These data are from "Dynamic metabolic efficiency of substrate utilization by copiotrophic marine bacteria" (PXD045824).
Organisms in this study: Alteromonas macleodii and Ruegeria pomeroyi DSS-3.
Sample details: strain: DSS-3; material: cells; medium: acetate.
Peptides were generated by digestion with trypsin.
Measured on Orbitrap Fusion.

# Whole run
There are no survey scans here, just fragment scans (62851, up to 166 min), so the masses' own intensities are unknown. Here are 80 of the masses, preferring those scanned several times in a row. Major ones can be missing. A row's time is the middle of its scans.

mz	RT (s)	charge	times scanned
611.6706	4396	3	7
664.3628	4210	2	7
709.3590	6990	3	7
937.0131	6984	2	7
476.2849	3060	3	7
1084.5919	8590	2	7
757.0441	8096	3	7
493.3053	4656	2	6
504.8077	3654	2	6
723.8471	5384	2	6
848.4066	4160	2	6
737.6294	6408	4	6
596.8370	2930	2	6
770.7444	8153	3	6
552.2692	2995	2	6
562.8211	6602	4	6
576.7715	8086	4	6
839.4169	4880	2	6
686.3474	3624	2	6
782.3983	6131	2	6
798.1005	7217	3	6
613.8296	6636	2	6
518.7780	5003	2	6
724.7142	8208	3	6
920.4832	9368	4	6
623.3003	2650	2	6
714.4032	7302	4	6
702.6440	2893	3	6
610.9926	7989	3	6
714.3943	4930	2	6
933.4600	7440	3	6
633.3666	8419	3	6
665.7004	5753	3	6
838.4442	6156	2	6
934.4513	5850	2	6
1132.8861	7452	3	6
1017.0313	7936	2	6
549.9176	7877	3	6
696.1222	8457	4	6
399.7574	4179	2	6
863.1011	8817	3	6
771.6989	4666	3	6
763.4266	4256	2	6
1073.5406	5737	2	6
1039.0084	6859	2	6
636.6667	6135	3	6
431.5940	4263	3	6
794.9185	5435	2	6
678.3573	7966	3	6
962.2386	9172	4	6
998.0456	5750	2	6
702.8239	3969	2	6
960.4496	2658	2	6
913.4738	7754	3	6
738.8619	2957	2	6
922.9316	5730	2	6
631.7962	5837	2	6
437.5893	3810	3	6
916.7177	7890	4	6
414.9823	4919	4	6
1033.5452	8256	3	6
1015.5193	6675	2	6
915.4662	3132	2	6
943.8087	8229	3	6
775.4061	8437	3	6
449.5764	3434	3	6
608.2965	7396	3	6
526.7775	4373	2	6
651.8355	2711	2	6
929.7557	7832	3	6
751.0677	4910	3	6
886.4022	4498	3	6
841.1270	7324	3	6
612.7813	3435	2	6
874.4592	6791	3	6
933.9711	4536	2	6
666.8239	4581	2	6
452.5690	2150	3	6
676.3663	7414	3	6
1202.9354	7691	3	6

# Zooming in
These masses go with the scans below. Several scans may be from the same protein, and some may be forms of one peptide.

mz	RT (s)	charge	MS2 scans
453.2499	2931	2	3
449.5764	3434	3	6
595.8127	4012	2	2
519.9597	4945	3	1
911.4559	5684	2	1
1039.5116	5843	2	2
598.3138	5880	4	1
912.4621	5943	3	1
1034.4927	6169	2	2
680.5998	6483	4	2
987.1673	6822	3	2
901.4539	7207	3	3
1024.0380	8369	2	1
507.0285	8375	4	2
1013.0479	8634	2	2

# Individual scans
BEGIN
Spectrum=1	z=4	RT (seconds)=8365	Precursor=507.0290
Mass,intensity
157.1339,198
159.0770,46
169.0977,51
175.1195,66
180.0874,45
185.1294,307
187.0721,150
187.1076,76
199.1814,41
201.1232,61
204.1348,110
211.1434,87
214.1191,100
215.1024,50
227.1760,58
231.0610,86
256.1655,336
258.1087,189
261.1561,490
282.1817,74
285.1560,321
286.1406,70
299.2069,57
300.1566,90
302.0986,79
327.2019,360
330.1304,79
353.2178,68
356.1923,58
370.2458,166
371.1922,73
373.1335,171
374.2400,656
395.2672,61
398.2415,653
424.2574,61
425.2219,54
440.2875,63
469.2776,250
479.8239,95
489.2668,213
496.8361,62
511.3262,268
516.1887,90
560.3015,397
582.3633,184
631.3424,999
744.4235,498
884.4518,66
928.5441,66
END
Peak identities:
mz,ion
204.13,y2
261.16,y3
374.24,y4
489.27,y5
560.30,y6
631.34,y7
744.42,y8
928.54,y10
185.13,b2
256.17,b3
327.20,b4
398.24,b5
511.33,b6
582.36,b7
187.11,y2-NH3
157.13,a2
299.21,a4
370.25,a5
159.08,int. AD-CO
187.07,int. AD
199.18,int. LL-CO
214.12,int. AAA
215.10,int. DV
227.18,int. LL
231.06,int. DD
258.11,int. AAD
285.16,int. AAAA
286.14,int. VDA
300.16,int. DAL
302.10,int. ADD
330.13,int. DDV
371.19,int. LAAD
373.13,int. AADD
Assignment: IAAAALAADDVDALLAADLGGK (almost certain)
From: Elongation factor Ts (tsf, Q5LRZ5)

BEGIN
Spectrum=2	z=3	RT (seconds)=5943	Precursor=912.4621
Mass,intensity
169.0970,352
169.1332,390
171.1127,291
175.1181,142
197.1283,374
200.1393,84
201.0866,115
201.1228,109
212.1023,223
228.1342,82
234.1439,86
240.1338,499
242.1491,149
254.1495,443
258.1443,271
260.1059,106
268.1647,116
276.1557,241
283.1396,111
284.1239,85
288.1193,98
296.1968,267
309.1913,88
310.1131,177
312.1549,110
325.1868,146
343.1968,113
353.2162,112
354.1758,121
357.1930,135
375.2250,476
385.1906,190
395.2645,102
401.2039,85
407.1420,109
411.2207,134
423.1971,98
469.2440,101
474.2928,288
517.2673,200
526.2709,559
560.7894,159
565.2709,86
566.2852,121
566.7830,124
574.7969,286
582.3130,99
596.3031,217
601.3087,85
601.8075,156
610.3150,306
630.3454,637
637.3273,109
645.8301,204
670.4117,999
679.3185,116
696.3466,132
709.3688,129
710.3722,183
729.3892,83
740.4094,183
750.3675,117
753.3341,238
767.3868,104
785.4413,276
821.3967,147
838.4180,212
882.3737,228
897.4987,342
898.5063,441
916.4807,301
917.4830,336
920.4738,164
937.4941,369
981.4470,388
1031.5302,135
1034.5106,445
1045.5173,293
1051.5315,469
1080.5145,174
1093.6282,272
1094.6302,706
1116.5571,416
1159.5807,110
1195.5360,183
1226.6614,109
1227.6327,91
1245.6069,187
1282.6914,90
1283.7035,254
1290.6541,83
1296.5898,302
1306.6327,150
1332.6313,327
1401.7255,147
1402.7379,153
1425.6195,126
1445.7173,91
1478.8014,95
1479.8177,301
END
Peak identities:
mz,ion
276.16,y2
375.23,y3
474.29,y4
670.41,y6
785.44,y7
916.48,y8
1045.52,y9
1116.56,y10
1245.61,y11
1332.63,y12
1445.72,y13
228.13,b2
696.35,b6
767.39,b7
838.42,b8
937.49,b9
469.24,b9++
1051.53,b10
526.27,b10++
574.80,b11++
610.32,b12++
1290.65,b13
645.83,b13++
258.14,y2-H2O
679.32,b6-NH3
750.37,b7-NH3
821.40,b8-NH3
920.47,b9-NH3
1034.51,b10-NH3
517.27,b10-H2O++
566.29,b11-NH3++
601.31,b12-H2O++
601.81,b12-NH3++
1226.66,b13-CH4SO
637.33,b13-NH3++
200.14,a2
169.10,int. PA
169.13,int. PV-CO
171.11,int. VA
197.13,int. PV
201.09,int. EA
201.12,int. LS
212.10,int. NP
240.13,int. PAA
242.15,int. AAV
283.14,int. NPA
288.12,int. SEA
296.20,int. PVV
312.15,int. DPV
343.20,int. AALS
353.22,int. PAAL
354.18,int. NPAA
395.26,int. PVVV
401.20,int. ALSE
411.22,int. DPVV
566.78,b11-NH3++ M+1
917.48,y8 M+1
Assignment: QVAM[Oxidation]HIAAVNPAALSEAEMDPVVVEK (almost certain)
From: Elongation factor Ts (tsf, Q5LRZ5)

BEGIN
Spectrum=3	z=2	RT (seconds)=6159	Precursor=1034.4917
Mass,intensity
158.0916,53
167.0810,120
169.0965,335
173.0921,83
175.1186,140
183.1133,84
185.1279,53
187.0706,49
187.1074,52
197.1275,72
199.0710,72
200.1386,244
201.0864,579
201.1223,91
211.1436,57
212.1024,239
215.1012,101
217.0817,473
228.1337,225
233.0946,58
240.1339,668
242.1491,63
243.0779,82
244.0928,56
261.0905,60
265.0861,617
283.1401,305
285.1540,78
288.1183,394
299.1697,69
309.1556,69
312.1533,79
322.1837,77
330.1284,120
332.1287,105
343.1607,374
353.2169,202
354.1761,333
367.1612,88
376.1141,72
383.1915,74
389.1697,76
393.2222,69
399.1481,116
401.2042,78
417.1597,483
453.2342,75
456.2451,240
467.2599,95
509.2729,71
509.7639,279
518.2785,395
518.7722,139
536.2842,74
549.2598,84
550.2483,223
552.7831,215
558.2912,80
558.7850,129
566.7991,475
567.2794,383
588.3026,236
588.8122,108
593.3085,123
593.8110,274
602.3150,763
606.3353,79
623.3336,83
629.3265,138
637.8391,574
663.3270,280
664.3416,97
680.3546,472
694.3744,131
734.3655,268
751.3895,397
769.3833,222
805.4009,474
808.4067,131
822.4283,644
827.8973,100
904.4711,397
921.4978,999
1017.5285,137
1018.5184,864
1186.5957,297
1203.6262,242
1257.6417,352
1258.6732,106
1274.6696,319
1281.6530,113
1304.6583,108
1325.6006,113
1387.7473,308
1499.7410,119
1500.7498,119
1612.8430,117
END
Peak identities:
mz,ion
265.09,y2
228.13,b2
299.17,b3
567.28,b5
680.35,b6
751.39,b7
822.43,b8
921.50,b9
518.28,b10++
566.80,b11++
1203.63,b12
602.32,b12++
1274.67,b13
637.84,b13++
1387.75,b14
694.37,b14++
376.11,y3-H2O
549.26,b5-H2O
550.25,b5-NH3
663.33,b6-NH3
734.37,b7-NH3
805.40,b8-NH3
904.47,b9-NH3
1017.53,b10-H2O
1018.52,b10-NH3
509.27,b10-H2O++
509.76,b10-NH3++
558.29,b11-NH3++
1186.60,b12-NH3
593.31,b12-H2O++
593.81,b12-NH3++
1257.64,b13-NH3
629.33,b13-NH3++
200.14,a2
169.10,int. PA
173.09,int. EA-CO
183.11,int. LS-H2O
185.13,int. IA
199.07,int. SE-H2O
201.09,int. EA
201.12,int. LS
212.10,int. NP
217.08,int. SE
233.09,int. EM-CO
240.13,int. PAA
242.15,int. AAV
243.08,int. EM-H2O
261.09,int. EM
283.14,int. NPA
285.15,int. AVN
288.12,int. SEA
330.13,int. EAE
332.13,int. AEM
353.22,int. PAAL
354.18,int. NPAA
393.22,int. HIAA
401.20,int. ALSE
417.16,int. SEAE
Assignment: QVAMHIAAVNPAALSEAEMD (almost certain)
From: Elongation factor Ts (tsf, Q5LRZ5)

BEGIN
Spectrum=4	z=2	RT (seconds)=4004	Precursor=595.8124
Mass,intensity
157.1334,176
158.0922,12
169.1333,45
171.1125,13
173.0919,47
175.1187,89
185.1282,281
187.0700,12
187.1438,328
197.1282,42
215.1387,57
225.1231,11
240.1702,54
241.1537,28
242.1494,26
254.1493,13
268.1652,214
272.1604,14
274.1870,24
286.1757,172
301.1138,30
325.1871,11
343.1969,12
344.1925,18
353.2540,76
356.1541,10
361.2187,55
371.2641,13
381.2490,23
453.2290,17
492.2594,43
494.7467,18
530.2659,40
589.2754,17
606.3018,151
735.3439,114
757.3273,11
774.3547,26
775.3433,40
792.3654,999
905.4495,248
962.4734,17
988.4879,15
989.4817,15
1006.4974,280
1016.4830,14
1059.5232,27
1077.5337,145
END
Peak identities:
mz,ion
175.12,y1
274.19,y2
361.22,y3
492.26,y4
606.30,y5
735.34,y6
792.37,y7
905.45,y8
453.23,y8++
1006.50,y9
1077.53,y10
185.13,b2
286.18,b3
158.09,y1-NH3
344.19,y3-NH3
589.28,y5-NH3
774.35,y7-H2O
775.34,y7-NH3
988.49,y9-H2O
494.75,y9-H2O++
1059.52,y10-H2O
530.27,y10-H2O++
268.17,b3-H2O
381.25,b4-H2O
157.13,a2
171.11,int. IG
173.09,int. AT
187.07,int. GE
187.14,int. TI-CO
197.13,int. TI-H2O
215.14,int. TI
254.15,int. TIG-H2O
272.16,int. TIG
301.11,int. GEN
343.20,int. ATIG
Assignment: IATIGENMSVR (almost certain)
From: Elongation factor Ts (tsf, Q5LRZ5)

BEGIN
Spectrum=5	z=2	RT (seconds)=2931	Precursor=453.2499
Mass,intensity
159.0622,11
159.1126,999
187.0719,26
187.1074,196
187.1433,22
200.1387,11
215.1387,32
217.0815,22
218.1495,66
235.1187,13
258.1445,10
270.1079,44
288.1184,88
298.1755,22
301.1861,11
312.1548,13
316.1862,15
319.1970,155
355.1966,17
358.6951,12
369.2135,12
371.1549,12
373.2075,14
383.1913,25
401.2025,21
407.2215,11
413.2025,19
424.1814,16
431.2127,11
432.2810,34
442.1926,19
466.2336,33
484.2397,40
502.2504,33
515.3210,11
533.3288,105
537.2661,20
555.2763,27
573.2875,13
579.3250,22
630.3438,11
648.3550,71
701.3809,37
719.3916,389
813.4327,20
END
Peak identities:
mz,ion
218.15,y2
319.20,y3
432.28,y4
533.33,y5
648.36,y6
719.39,y7
187.11,b2
258.14,b3
200.14,y2-H2O
301.19,y3-H2O
515.32,y5-H2O
630.34,y6-H2O
701.38,y7-H2O
159.11,a2
187.07,int. AD
187.14,int. TL-CO
215.14,int. TL
217.08,int. DT
270.11,int. ADT-H2O
288.12,int. ADT
298.18,int. TLT-H2O
316.19,int. TLT
401.20,int. ADTL
431.21,int. DTLT
Assignment: SVADTLTAK (almost certain)
From: Elongation factor Ts (tsf, Q5LRZ5)

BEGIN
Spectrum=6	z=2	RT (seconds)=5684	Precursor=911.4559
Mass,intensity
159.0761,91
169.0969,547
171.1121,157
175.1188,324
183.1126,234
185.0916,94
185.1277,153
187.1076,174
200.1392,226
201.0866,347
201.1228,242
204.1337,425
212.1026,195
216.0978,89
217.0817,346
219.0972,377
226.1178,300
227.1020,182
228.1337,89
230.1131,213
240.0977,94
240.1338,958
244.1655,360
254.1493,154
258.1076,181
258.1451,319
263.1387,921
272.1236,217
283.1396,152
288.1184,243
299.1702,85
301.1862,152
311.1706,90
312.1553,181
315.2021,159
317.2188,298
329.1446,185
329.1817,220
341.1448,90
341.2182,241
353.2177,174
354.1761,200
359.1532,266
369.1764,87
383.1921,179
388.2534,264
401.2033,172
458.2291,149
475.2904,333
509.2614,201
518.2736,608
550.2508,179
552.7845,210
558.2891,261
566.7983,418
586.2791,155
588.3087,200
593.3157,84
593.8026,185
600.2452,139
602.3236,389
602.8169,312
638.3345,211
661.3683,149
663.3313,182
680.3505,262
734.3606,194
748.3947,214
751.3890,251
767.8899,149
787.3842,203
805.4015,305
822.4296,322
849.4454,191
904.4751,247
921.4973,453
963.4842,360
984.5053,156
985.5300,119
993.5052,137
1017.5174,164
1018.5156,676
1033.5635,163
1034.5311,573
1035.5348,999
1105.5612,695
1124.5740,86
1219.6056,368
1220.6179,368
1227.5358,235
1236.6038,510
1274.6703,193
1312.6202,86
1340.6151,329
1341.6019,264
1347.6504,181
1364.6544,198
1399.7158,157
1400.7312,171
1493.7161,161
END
Against scan 3, the neutral mass is about 246.07 Da lighter. Shared peaks include that scan's b6, b7, b8, b9, b10++, b11++, b12++ and b13.
Peak identities:
mz,ion
219.10,y2
787.38,y8
228.13,b2
299.17,b3
680.35,b6
751.39,b7
822.43,b8
921.50,b9
1035.53,b10
518.27,b10++
566.80,b11++
602.32,b12++
1274.67,b13
201.09,y2-H2O
550.25,b5-NH3
663.33,b6-NH3
734.36,b7-NH3
805.40,b8-NH3
904.48,b9-NH3
1017.52,b10-H2O
1018.52,b10-NH3
509.26,b10-H2O++
558.29,b11-NH3++
593.32,b12-H2O++
593.80,b12-NH3++
200.14,a2
240.13,int. PAA
283.14,int. NPA
288.12,int. SEA
311.17,int. VNP
353.22,int. PAAL
354.18,int. NPAA
401.20,int. ALSE
Assignment: QVAMHIAAVNPAALSEAE (almost certain)
From: Elongation factor Ts (tsf, Q5LRZ5)

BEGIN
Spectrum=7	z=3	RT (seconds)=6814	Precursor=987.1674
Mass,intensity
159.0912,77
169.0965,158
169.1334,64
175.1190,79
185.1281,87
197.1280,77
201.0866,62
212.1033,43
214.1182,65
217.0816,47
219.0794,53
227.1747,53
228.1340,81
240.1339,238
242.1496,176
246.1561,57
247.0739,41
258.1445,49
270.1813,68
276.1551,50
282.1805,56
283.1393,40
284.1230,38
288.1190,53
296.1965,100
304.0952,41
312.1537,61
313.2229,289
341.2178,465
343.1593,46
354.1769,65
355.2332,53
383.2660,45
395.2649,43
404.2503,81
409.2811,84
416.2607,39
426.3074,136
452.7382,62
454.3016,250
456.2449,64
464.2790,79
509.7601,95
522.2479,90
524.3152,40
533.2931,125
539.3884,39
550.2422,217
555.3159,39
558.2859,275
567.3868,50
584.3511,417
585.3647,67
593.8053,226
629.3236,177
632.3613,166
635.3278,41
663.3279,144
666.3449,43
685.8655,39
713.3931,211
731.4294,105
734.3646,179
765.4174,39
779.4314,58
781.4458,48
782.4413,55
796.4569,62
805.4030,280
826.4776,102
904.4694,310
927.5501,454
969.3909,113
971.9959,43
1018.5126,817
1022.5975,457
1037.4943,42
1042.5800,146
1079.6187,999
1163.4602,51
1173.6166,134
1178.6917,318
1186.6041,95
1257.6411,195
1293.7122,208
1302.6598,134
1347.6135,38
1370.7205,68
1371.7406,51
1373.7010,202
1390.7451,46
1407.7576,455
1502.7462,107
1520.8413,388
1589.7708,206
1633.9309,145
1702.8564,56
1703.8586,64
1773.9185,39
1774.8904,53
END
Peak identities:
mz,ion
276.16,y2
404.25,y3
533.29,y4
632.36,y5
731.43,y6
927.55,y8
464.28,y8++
1042.58,y9
1173.62,y10
1302.66,y11
1373.70,y12
1502.75,y13
1589.77,y14
1702.86,y15
550.24,b5
663.33,b6
734.36,b7
805.40,b8
904.47,b9
452.74,b9++
1018.51,b10
509.76,b10++
558.29,b11++
1186.60,b12
593.81,b12++
1257.64,b13
629.32,b13++
1370.72,b14
685.87,b14++
258.14,y2-H2O
522.25,a5
240.13,int. PAA
283.14,int. NPA
288.12,int. SEA
296.20,int. PVV
312.15,int. DPV
354.18,int. NPAA
355.23,int. IAAV
395.26,int. PVVV
1703.86,y15 M+1
Assignment: [Gln->pyro-Glu]-QVAMHIAAVNPAALSEAEMDPVVVEKEK (almost certain)
From: Elongation factor Ts (tsf, Q5LRZ5)
Probably mixed in: LAGVILNDVGPVIEPAGIAR, charge 2, m/z 987.57; its peaks: y1 175.12, b2 185.13, b3 242.15, y2 246.16, b4 341.22, y4 416.26, b5 454.30, b6 567.39, y6 584.35, y7 713.39, b8 796.46, y8 826.48, y10 1022.60, y11 1079.62, y12 1178.69, y13 1293.71, y14 1407.76, y15 1520.84, y16 1633.93

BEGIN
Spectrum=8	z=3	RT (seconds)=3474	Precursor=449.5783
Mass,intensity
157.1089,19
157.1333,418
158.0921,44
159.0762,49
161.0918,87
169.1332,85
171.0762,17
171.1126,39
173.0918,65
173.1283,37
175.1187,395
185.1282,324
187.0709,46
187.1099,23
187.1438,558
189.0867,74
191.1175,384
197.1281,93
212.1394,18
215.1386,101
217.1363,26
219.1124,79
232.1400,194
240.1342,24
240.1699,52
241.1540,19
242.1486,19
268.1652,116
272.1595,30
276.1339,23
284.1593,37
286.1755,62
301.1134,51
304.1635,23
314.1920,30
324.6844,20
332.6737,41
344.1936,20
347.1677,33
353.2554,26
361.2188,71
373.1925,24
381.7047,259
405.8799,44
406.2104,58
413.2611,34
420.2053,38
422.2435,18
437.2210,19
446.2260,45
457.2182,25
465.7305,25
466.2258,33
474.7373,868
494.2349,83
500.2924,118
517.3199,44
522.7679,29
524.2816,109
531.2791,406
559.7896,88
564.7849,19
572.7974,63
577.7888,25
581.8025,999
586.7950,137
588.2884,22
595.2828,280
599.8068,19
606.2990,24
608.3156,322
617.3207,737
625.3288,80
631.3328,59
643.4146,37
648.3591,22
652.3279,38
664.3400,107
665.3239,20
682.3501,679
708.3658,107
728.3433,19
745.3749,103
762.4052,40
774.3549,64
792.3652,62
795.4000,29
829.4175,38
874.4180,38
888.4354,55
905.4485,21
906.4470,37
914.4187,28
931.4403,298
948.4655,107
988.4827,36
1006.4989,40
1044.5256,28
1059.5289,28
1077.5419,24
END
Compared with scan 4, this peptide measures about 156.10 Da heavier. Recurring here: that scan's b2, b3 and y1. Moved by the same mass, divided by the ion's charge: that scan's y3 to 517.32 (y4 here), y4 to 648.36 (y5 here), y5 to 762.41 (y6 here), y7 to 948.47 (y8 here), y8++ to 531.28 (y9++ here).
Peak identities:
mz,ion
175.12,y1
517.32,y4
648.36,y5
324.68,y5++
762.41,y6
381.70,y6++
446.23,y7++
948.47,y8
474.74,y8++
531.28,y9++
581.80,y10++
617.32,y11++
185.13,b2
286.18,b3
157.11,y1-H2O
158.09,y1-NH3
314.19,y2-NH3
413.26,y3-NH3
500.29,y4-NH3
631.33,y5-NH3
745.37,y6-NH3
373.19,y6-NH3++
874.42,y7-NH3
437.22,y7-H2O++
931.44,y8-NH3
465.73,y8-H2O++
466.23,y8-NH3++
1044.53,y9-NH3
522.77,y9-NH3++
572.80,y10-H2O++
608.32,y11-H2O++
268.17,b3-H2O
157.13,a2
159.08,int. GE-CO
171.11,int. IG
173.09,int. AT
187.07,int. GE
187.14,int. TI-CO
197.13,int. TI-H2O
215.14,int. TI
272.16,int. TIG
301.11,int. GEN
Assignment: IATIGENMSVRR (almost certain)
From: Elongation factor Ts (tsf, Q5LRZ5)

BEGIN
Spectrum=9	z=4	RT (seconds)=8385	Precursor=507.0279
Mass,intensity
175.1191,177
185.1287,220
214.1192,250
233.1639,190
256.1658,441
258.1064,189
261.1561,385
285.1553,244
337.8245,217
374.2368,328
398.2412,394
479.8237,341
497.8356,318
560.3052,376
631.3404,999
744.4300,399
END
Same precursor as scan 1 and at about the same time. The peaks in common include scan 1's b2, b3, b5, y3, y4, y6, y7 and y8.
Peak identities:
mz,ion
261.16,y3
374.24,y4
560.31,y6
631.34,y7
744.43,y8
185.13,b2
256.17,b3
398.24,b5
214.12,int. AAA
258.11,int. AAD
285.16,int. AAAA
Assignment: IAAAALAADDVDALLAADLGGK (highly likely)
From: Elongation factor Ts (tsf, Q5LRZ5)

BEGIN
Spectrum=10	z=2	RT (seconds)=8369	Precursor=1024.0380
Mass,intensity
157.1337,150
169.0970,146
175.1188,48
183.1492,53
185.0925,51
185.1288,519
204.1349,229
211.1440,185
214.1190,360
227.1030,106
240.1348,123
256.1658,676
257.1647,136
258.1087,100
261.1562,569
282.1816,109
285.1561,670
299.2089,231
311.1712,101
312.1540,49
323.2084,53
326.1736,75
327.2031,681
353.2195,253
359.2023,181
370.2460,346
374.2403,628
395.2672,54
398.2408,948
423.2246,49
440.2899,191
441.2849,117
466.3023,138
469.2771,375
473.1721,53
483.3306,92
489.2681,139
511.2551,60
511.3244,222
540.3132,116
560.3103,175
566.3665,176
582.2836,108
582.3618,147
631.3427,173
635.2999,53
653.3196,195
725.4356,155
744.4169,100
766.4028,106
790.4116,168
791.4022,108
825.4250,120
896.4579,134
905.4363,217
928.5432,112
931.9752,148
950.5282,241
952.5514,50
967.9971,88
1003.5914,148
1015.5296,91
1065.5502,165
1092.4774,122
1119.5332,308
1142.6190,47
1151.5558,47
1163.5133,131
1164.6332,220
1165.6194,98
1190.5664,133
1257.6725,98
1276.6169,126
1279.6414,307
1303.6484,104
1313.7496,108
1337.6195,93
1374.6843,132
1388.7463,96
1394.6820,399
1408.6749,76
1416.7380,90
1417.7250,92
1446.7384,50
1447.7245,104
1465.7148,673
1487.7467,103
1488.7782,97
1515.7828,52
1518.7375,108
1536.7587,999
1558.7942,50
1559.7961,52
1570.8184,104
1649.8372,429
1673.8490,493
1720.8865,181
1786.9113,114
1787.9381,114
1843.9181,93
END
Against scan 1, the neutral mass is about 21.97 Da heavier. Recurring here: scan 1's y2, y3, y4, y5, y6, y7, y8 and y10.
Peak identities:
mz,ion
204.13,y2
261.16,y3
374.24,y4
489.27,y5
560.31,y6
631.34,y7
744.42,y8
928.54,y10
1257.67,y13
1394.68,y14
1465.71,y15
1536.76,y16
1649.84,y17
825.43,y17++
1720.89,y18
896.46,y19++
931.98,y20++
185.13,b2
256.17,b3
327.20,b4
398.24,b5
511.32,b6
582.36,b7
790.41,b9
905.44,b10
1119.53,b12
1190.57,b13
1303.65,b14
1416.74,b15
1558.79,b17
1673.85,b18
1786.91,b19
1518.74,y16-H2O
157.13,a2
299.21,a4
370.25,a5
483.33,a6
1388.75,a15
1015.53,p-NH3++
214.12,int. AAA
258.11,int. AAD
285.16,int. AAAA
1559.80,b17 M+1
Assignment: IAAAALAADDVDALLAADLGGK with a sodium ion in place of a proton (+21.982 Da) (unlocalised) (highly likely)
From: Elongation factor Ts (tsf, Q5LRZ5)

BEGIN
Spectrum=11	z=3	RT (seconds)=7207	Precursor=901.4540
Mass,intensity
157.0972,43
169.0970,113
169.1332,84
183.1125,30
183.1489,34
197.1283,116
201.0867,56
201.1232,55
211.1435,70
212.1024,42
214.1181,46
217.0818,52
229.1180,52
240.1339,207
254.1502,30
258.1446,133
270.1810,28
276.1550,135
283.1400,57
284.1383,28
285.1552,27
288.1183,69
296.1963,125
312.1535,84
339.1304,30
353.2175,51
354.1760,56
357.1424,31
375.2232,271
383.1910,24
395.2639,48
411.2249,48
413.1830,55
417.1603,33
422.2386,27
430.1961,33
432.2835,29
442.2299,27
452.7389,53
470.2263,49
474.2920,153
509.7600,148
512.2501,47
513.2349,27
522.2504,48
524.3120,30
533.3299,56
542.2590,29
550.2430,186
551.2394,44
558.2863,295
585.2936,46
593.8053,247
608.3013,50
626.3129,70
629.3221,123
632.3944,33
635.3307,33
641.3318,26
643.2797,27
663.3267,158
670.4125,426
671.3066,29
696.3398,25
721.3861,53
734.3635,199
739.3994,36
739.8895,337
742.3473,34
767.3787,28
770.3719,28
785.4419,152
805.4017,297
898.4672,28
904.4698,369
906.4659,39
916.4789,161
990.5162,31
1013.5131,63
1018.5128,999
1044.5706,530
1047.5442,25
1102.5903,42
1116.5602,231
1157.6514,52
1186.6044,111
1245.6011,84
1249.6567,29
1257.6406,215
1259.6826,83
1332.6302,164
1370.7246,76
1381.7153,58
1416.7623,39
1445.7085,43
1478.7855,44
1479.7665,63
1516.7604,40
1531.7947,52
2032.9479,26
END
Against scan 7, this peptide measures about 257.14 Da lighter. Shared peaks include that scan's b10++, b11++, b12, b12++, b13, b13++, b14 and y2. Shifted by that mass: scan 7's y5 to 375.22 (y3 here), y6 to 474.29 (y4 here), y8 to 670.41 (y6 here), y9 to 785.44 (y7 here), y10 to 916.48 (y8 here).
Peak identities:
mz,ion
276.16,y2
375.22,y3
474.29,y4
670.41,y6
785.44,y7
916.48,y8
1116.56,y10
1245.60,y11
1332.63,y12
1445.71,y13
1516.76,y14
413.18,b4
550.24,b5
663.33,b6
734.36,b7
805.40,b8
904.47,b9
452.74,b9++
1018.51,b10
509.76,b10++
558.29,b11++
1186.60,b12
593.81,b12++
1257.64,b13
629.32,b13++
1370.72,b14
2032.95,b20
258.14,y2-H2O
898.47,y8-H2O
585.29,b12-NH3++
183.11,a2
254.15,a3
522.25,a5
635.33,a6
990.52,a10
169.10,int. PA
169.13,int. PV-CO
197.13,int. PV
201.09,int. EA
201.12,int. LS
212.10,int. NP
214.12,int. VN
217.08,int. SE
229.12,int. VE
240.13,int. PAA
283.14,int. NPA
285.16,int. AVN
288.12,int. SEA
296.20,int. PVV
312.15,int. DPV
353.22,int. PAAL
354.18,int. NPAA
395.26,int. PVVV
411.22,int. DPVV
417.16,int. SEAE
Assignment: [Gln->pyro-Glu]-QVAMHIAAVNPAALSEAEMDPVVVEK (almost certain)
From: Elongation factor Ts (tsf, Q5LRZ5)

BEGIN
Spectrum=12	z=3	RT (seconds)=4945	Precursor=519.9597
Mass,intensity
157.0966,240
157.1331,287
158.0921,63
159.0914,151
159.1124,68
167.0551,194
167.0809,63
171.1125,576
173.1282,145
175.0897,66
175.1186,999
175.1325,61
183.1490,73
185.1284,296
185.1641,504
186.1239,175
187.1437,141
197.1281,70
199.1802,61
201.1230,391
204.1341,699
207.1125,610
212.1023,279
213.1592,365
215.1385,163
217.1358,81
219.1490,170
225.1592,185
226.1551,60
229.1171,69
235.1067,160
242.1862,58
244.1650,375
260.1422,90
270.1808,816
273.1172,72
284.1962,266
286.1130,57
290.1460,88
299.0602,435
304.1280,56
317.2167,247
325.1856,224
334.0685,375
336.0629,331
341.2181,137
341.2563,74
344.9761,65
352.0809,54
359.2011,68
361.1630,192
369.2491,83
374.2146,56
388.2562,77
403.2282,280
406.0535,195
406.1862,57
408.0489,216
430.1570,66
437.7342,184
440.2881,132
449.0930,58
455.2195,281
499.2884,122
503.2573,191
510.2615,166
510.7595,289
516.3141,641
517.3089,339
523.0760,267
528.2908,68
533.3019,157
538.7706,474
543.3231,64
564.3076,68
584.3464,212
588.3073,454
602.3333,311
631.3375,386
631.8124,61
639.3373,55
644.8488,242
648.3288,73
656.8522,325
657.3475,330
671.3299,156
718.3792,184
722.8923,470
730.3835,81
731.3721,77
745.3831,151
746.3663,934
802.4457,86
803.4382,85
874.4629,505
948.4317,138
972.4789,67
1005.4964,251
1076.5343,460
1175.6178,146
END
Peak identities:
mz,ion
204.13,y2
317.22,y3
159.11,y3++
388.26,y4
746.37,y8
874.46,y9
437.73,y9++
1005.50,y10
503.26,y10++
1076.53,y11
538.77,y11++
1175.62,y12
588.31,y12++
644.85,y13++
722.89,y15++
171.11,b2
270.18,b3
186.12,y2-H2O
499.29,y5-H2O
671.33,y7-H2O
242.19,a3
284.20,int. LVA
369.25,int. GVLV
Assignment: IGVLVAMKGGDEALGK (almost certain)
From: Elongation factor Ts (tsf, Q5LRZ5)

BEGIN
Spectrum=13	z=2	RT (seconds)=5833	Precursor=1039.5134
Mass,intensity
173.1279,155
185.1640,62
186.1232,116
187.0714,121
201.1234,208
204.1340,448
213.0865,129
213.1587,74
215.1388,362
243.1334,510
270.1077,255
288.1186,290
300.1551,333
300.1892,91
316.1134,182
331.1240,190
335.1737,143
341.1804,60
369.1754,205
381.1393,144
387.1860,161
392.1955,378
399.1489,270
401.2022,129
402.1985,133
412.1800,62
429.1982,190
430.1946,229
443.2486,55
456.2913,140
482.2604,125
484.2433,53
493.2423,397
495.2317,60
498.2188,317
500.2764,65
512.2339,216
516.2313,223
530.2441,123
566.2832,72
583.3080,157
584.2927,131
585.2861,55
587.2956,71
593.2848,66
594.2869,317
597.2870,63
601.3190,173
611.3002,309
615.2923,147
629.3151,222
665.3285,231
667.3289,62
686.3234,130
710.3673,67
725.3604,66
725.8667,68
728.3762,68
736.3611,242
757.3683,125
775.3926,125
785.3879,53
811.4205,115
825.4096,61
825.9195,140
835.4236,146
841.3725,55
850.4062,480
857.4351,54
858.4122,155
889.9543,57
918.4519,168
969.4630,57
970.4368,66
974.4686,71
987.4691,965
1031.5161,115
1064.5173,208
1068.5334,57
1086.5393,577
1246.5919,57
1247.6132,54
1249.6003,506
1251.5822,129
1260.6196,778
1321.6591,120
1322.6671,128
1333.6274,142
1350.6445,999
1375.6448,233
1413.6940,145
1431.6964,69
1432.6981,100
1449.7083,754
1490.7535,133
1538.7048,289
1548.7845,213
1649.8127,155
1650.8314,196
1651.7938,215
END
Peak identities:
mz,ion
204.13,y2
335.17,y3
392.20,y4
493.24,y5
594.29,y6
665.33,y7
736.36,y8
850.41,y9
987.47,y10
1086.54,y11
1249.60,y12
1350.64,y13
1449.71,y14
725.36,y14++
1548.78,y15
1649.81,y16
825.41,y16++
918.45,y18++
243.13,b2
300.16,b3
429.20,b4
530.24,b5
629.32,b6
728.38,b7
1413.69,b13
186.12,y2-H2O
969.46,y10-H2O
970.44,y10-NH3
1068.53,y11-H2O
1333.63,y13-NH3
1431.70,y14-H2O
1432.70,y14-NH3
512.23,b5-H2O
611.30,b6-H2O
710.37,b7-H2O
811.42,b8-H2O
974.47,b9-H2O
215.14,a2
401.20,a4
601.32,a6
173.13,int. TV-CO
187.07,int. EG
201.12,int. TV
270.11,int. GET-H2O
288.12,int. GET
300.19,int. TVV
316.11,int. EGE
387.19,int. GETV
725.87,y14++ M+1
Assignment: LEGETVVTYVHNAATTGMGK (almost certain)
From: Elongation factor Ts (tsf, Q5LRZ5)

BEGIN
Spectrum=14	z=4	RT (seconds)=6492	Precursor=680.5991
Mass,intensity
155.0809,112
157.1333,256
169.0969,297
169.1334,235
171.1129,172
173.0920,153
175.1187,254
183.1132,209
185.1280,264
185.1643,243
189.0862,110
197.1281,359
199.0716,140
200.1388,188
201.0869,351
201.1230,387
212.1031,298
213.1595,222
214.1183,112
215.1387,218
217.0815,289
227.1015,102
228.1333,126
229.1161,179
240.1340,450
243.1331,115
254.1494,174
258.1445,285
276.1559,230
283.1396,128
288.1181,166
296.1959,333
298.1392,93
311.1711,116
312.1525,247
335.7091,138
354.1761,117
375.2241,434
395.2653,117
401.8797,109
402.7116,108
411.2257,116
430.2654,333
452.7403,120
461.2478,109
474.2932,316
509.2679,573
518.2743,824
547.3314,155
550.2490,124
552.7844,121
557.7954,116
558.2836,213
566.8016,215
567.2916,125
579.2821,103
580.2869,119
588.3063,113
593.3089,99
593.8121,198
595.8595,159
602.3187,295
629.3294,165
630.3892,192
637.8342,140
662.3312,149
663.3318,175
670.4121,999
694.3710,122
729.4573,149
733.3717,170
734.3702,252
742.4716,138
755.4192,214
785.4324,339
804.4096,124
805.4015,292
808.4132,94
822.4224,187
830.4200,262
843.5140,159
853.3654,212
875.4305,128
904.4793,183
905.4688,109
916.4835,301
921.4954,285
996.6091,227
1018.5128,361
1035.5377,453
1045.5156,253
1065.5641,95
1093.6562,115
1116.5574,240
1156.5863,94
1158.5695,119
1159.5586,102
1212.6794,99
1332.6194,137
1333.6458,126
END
Compared with scan 2, this peptide measures about 16.00 Da lighter. Recurring here: that scan's y3, y4, y6, y7, y8, y9, y10 and y12. Moved by the same mass, divided by the ion's charge: that scan's b8 to 822.42, b9 to 921.50, b9++ to 461.25, b10 to 1035.54, b10++ to 518.27.
Peak identities:
mz,ion
276.16,y2
375.22,y3
474.29,y4
670.41,y6
335.71,y6++
785.43,y7
916.48,y8
1045.52,y9
1116.56,y10
1332.62,y12
228.13,b2
822.42,b8
921.50,b9
461.25,b9++
1035.54,b10
518.27,b10++
566.80,b11++
602.32,b12++
637.83,b13++
694.37,b14++
258.14,y2-H2O
550.25,b5-NH3
662.33,b6-H2O
663.33,b6-NH3
733.37,b7-H2O
734.37,b7-NH3
804.41,b8-H2O
805.40,b8-NH3
402.71,b8-H2O++
904.48,b9-NH3
452.74,b9-NH3++
1018.51,b10-NH3
509.27,b10-H2O++
557.80,b11-H2O++
558.28,b11-NH3++
593.31,b12-H2O++
593.81,b12-NH3++
629.33,b13-NH3++
200.14,a2
157.13,int. IA-CO
169.10,int. PA
169.13,int. PV-CO
171.11,int. VA
173.09,int. EA-CO
183.11,int. LS-H2O
185.13,int. IA
189.09,int. SE-CO
197.13,int. PV
199.07,int. SE-H2O
201.09,int. EA
201.12,int. LS
212.10,int. NP
214.12,int. VN
217.08,int. SE
229.12,int. VE
240.13,int. PAA
283.14,int. NPA
288.12,int. SEA
296.20,int. PVV
311.17,int. VNP
312.15,int. DPV
354.18,int. NPAA
395.27,int. PVVV
411.23,int. DPVV
Assignment: QVAMHIAAVNPAALSEAEMDPVVVEK (almost certain)
From: Elongation factor Ts (tsf, Q5LRZ5)

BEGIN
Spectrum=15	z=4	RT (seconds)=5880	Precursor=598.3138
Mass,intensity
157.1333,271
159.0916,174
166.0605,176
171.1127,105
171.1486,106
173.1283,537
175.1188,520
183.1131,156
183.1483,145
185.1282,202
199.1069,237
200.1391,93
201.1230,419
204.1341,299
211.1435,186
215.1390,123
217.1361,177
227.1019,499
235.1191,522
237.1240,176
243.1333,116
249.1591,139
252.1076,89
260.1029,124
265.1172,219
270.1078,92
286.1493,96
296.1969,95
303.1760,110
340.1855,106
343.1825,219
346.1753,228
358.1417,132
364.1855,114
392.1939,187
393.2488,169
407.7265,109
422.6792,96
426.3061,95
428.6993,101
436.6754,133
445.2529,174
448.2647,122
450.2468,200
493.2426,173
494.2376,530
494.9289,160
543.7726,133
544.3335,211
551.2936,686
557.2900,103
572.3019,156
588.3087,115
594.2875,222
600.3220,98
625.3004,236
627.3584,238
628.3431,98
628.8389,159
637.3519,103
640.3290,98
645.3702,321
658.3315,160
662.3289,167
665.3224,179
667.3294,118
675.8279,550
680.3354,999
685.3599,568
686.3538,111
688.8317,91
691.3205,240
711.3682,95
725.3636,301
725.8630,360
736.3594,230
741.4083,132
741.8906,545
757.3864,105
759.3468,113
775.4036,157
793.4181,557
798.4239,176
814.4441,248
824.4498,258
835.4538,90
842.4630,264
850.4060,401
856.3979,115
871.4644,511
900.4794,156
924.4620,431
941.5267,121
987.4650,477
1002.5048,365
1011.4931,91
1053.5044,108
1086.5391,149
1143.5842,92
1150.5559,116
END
Against scan 13, the neutral mass is about 312.21 Da heavier. The peaks in common include scan 13's y5, y6, y7, y8, y9, y10, y11 and y14++. Shifted by that mass: that scan's b4 to 741.41 (b7 here), b5 to 842.46 (b8 here), b6 to 941.53 (b9 here).
Peak identities:
mz,ion
204.13,y2
392.19,y4
493.24,y5
594.29,y6
665.32,y7
736.36,y8
850.41,y9
987.47,y10
494.24,y10++
1086.54,y11
543.77,y11++
625.30,y12++
675.83,y13++
725.36,y14++
185.13,b2
426.31,b4
741.41,b7
842.46,b8
941.53,b9
296.20,b3-NH3
824.45,b8-H2O
157.13,a2
346.18,int. VTY-H2O
364.19,int. VTY
725.86,y14++ M+1
Assignment: LAKLEGETVVTYVHNAATTGMGK (almost certain)
From: Elongation factor Ts (tsf, Q5LRZ5)
Probably mixed in: PHPLVTPEMIETFQR, charge 3, m/z 598.98; its peaks: y1 175.12, b2 235.12, y2 303.18, b4 445.25, y3 450.25, y4 551.29, b6 645.37, y5 680.34, y6 793.42, b8 871.46, y7 924.46, b9 1002.50, y8 1053.50, y9 1150.56

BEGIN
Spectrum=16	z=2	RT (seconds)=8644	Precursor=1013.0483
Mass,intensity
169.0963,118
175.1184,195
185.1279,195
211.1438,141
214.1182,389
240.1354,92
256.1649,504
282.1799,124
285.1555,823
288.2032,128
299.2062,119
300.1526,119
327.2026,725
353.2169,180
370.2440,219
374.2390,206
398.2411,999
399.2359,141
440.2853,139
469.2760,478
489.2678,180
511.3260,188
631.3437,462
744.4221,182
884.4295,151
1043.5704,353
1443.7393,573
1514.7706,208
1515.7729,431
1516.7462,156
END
Same neutral mass as scan 9, in a different charge state, but 4 min later. Shared peaks include scan 9's b2, b3, b5, y4, y7 and y8.
Peak identities:
mz,ion
374.24,y4
489.27,y5
631.34,y7
744.42,y8
1043.57,y11
1443.74,y15
1514.77,y16
185.13,b2
256.16,b3
327.20,b4
398.24,b5
511.33,b6
299.21,a4
370.24,a5
214.12,int. AAA
285.16,int. AAAA
Assignment: IAAAALAADDVDALLAADLGGK (almost certain)
From: Elongation factor Ts (tsf, Q5LRZ5)

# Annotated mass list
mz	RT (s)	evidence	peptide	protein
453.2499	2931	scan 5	SVADTLTAK	tsf
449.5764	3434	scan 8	IATIGENMSVRR	tsf
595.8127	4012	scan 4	IATIGENMSVR	tsf
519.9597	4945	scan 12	IGVLVAMKGGDEALGK	tsf
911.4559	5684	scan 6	QVAMHIAAVNPAALSEAE	tsf
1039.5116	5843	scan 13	LEGETVVTYVHNAATTGMGK	tsf
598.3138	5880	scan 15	LAKLEGETVVTYVHNAATTGMGK	tsf
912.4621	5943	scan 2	QVAM[Oxidation]HIAAVNPAALSEAEMDPVVVEK	tsf
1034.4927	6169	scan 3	QVAMHIAAVNPAALSEAEMD	tsf
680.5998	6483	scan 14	QVAMHIAAVNPAALSEAEMDPVVVEK	tsf
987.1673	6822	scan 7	[Gln->pyro-Glu]-QVAMHIAAVNPAALSEAEMDPVVVEKEK	tsf
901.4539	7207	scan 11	[Gln->pyro-Glu]-QVAMHIAAVNPAALSEAEMDPVVVEK	tsf
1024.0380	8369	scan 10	IAAAALAADDVDALLAADLGGK, carrying a sodium ion in place of a proton (+21.982 Da) at an undetermined site	tsf
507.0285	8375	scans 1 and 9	IAAAALAADDVDALLAADLGGK	tsf
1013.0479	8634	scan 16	IAAAALAADDVDALLAADLGGK	tsf

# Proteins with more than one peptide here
- Scans 1, 2, 3, 4, 5, 6, 7, 8, 9, 10, 11, 12, 13, 14, 15 and 16: 11 peptides of Elongation factor Ts (tsf, Q5LRZ5). These scans cover residues 95-204 of its 291 residues.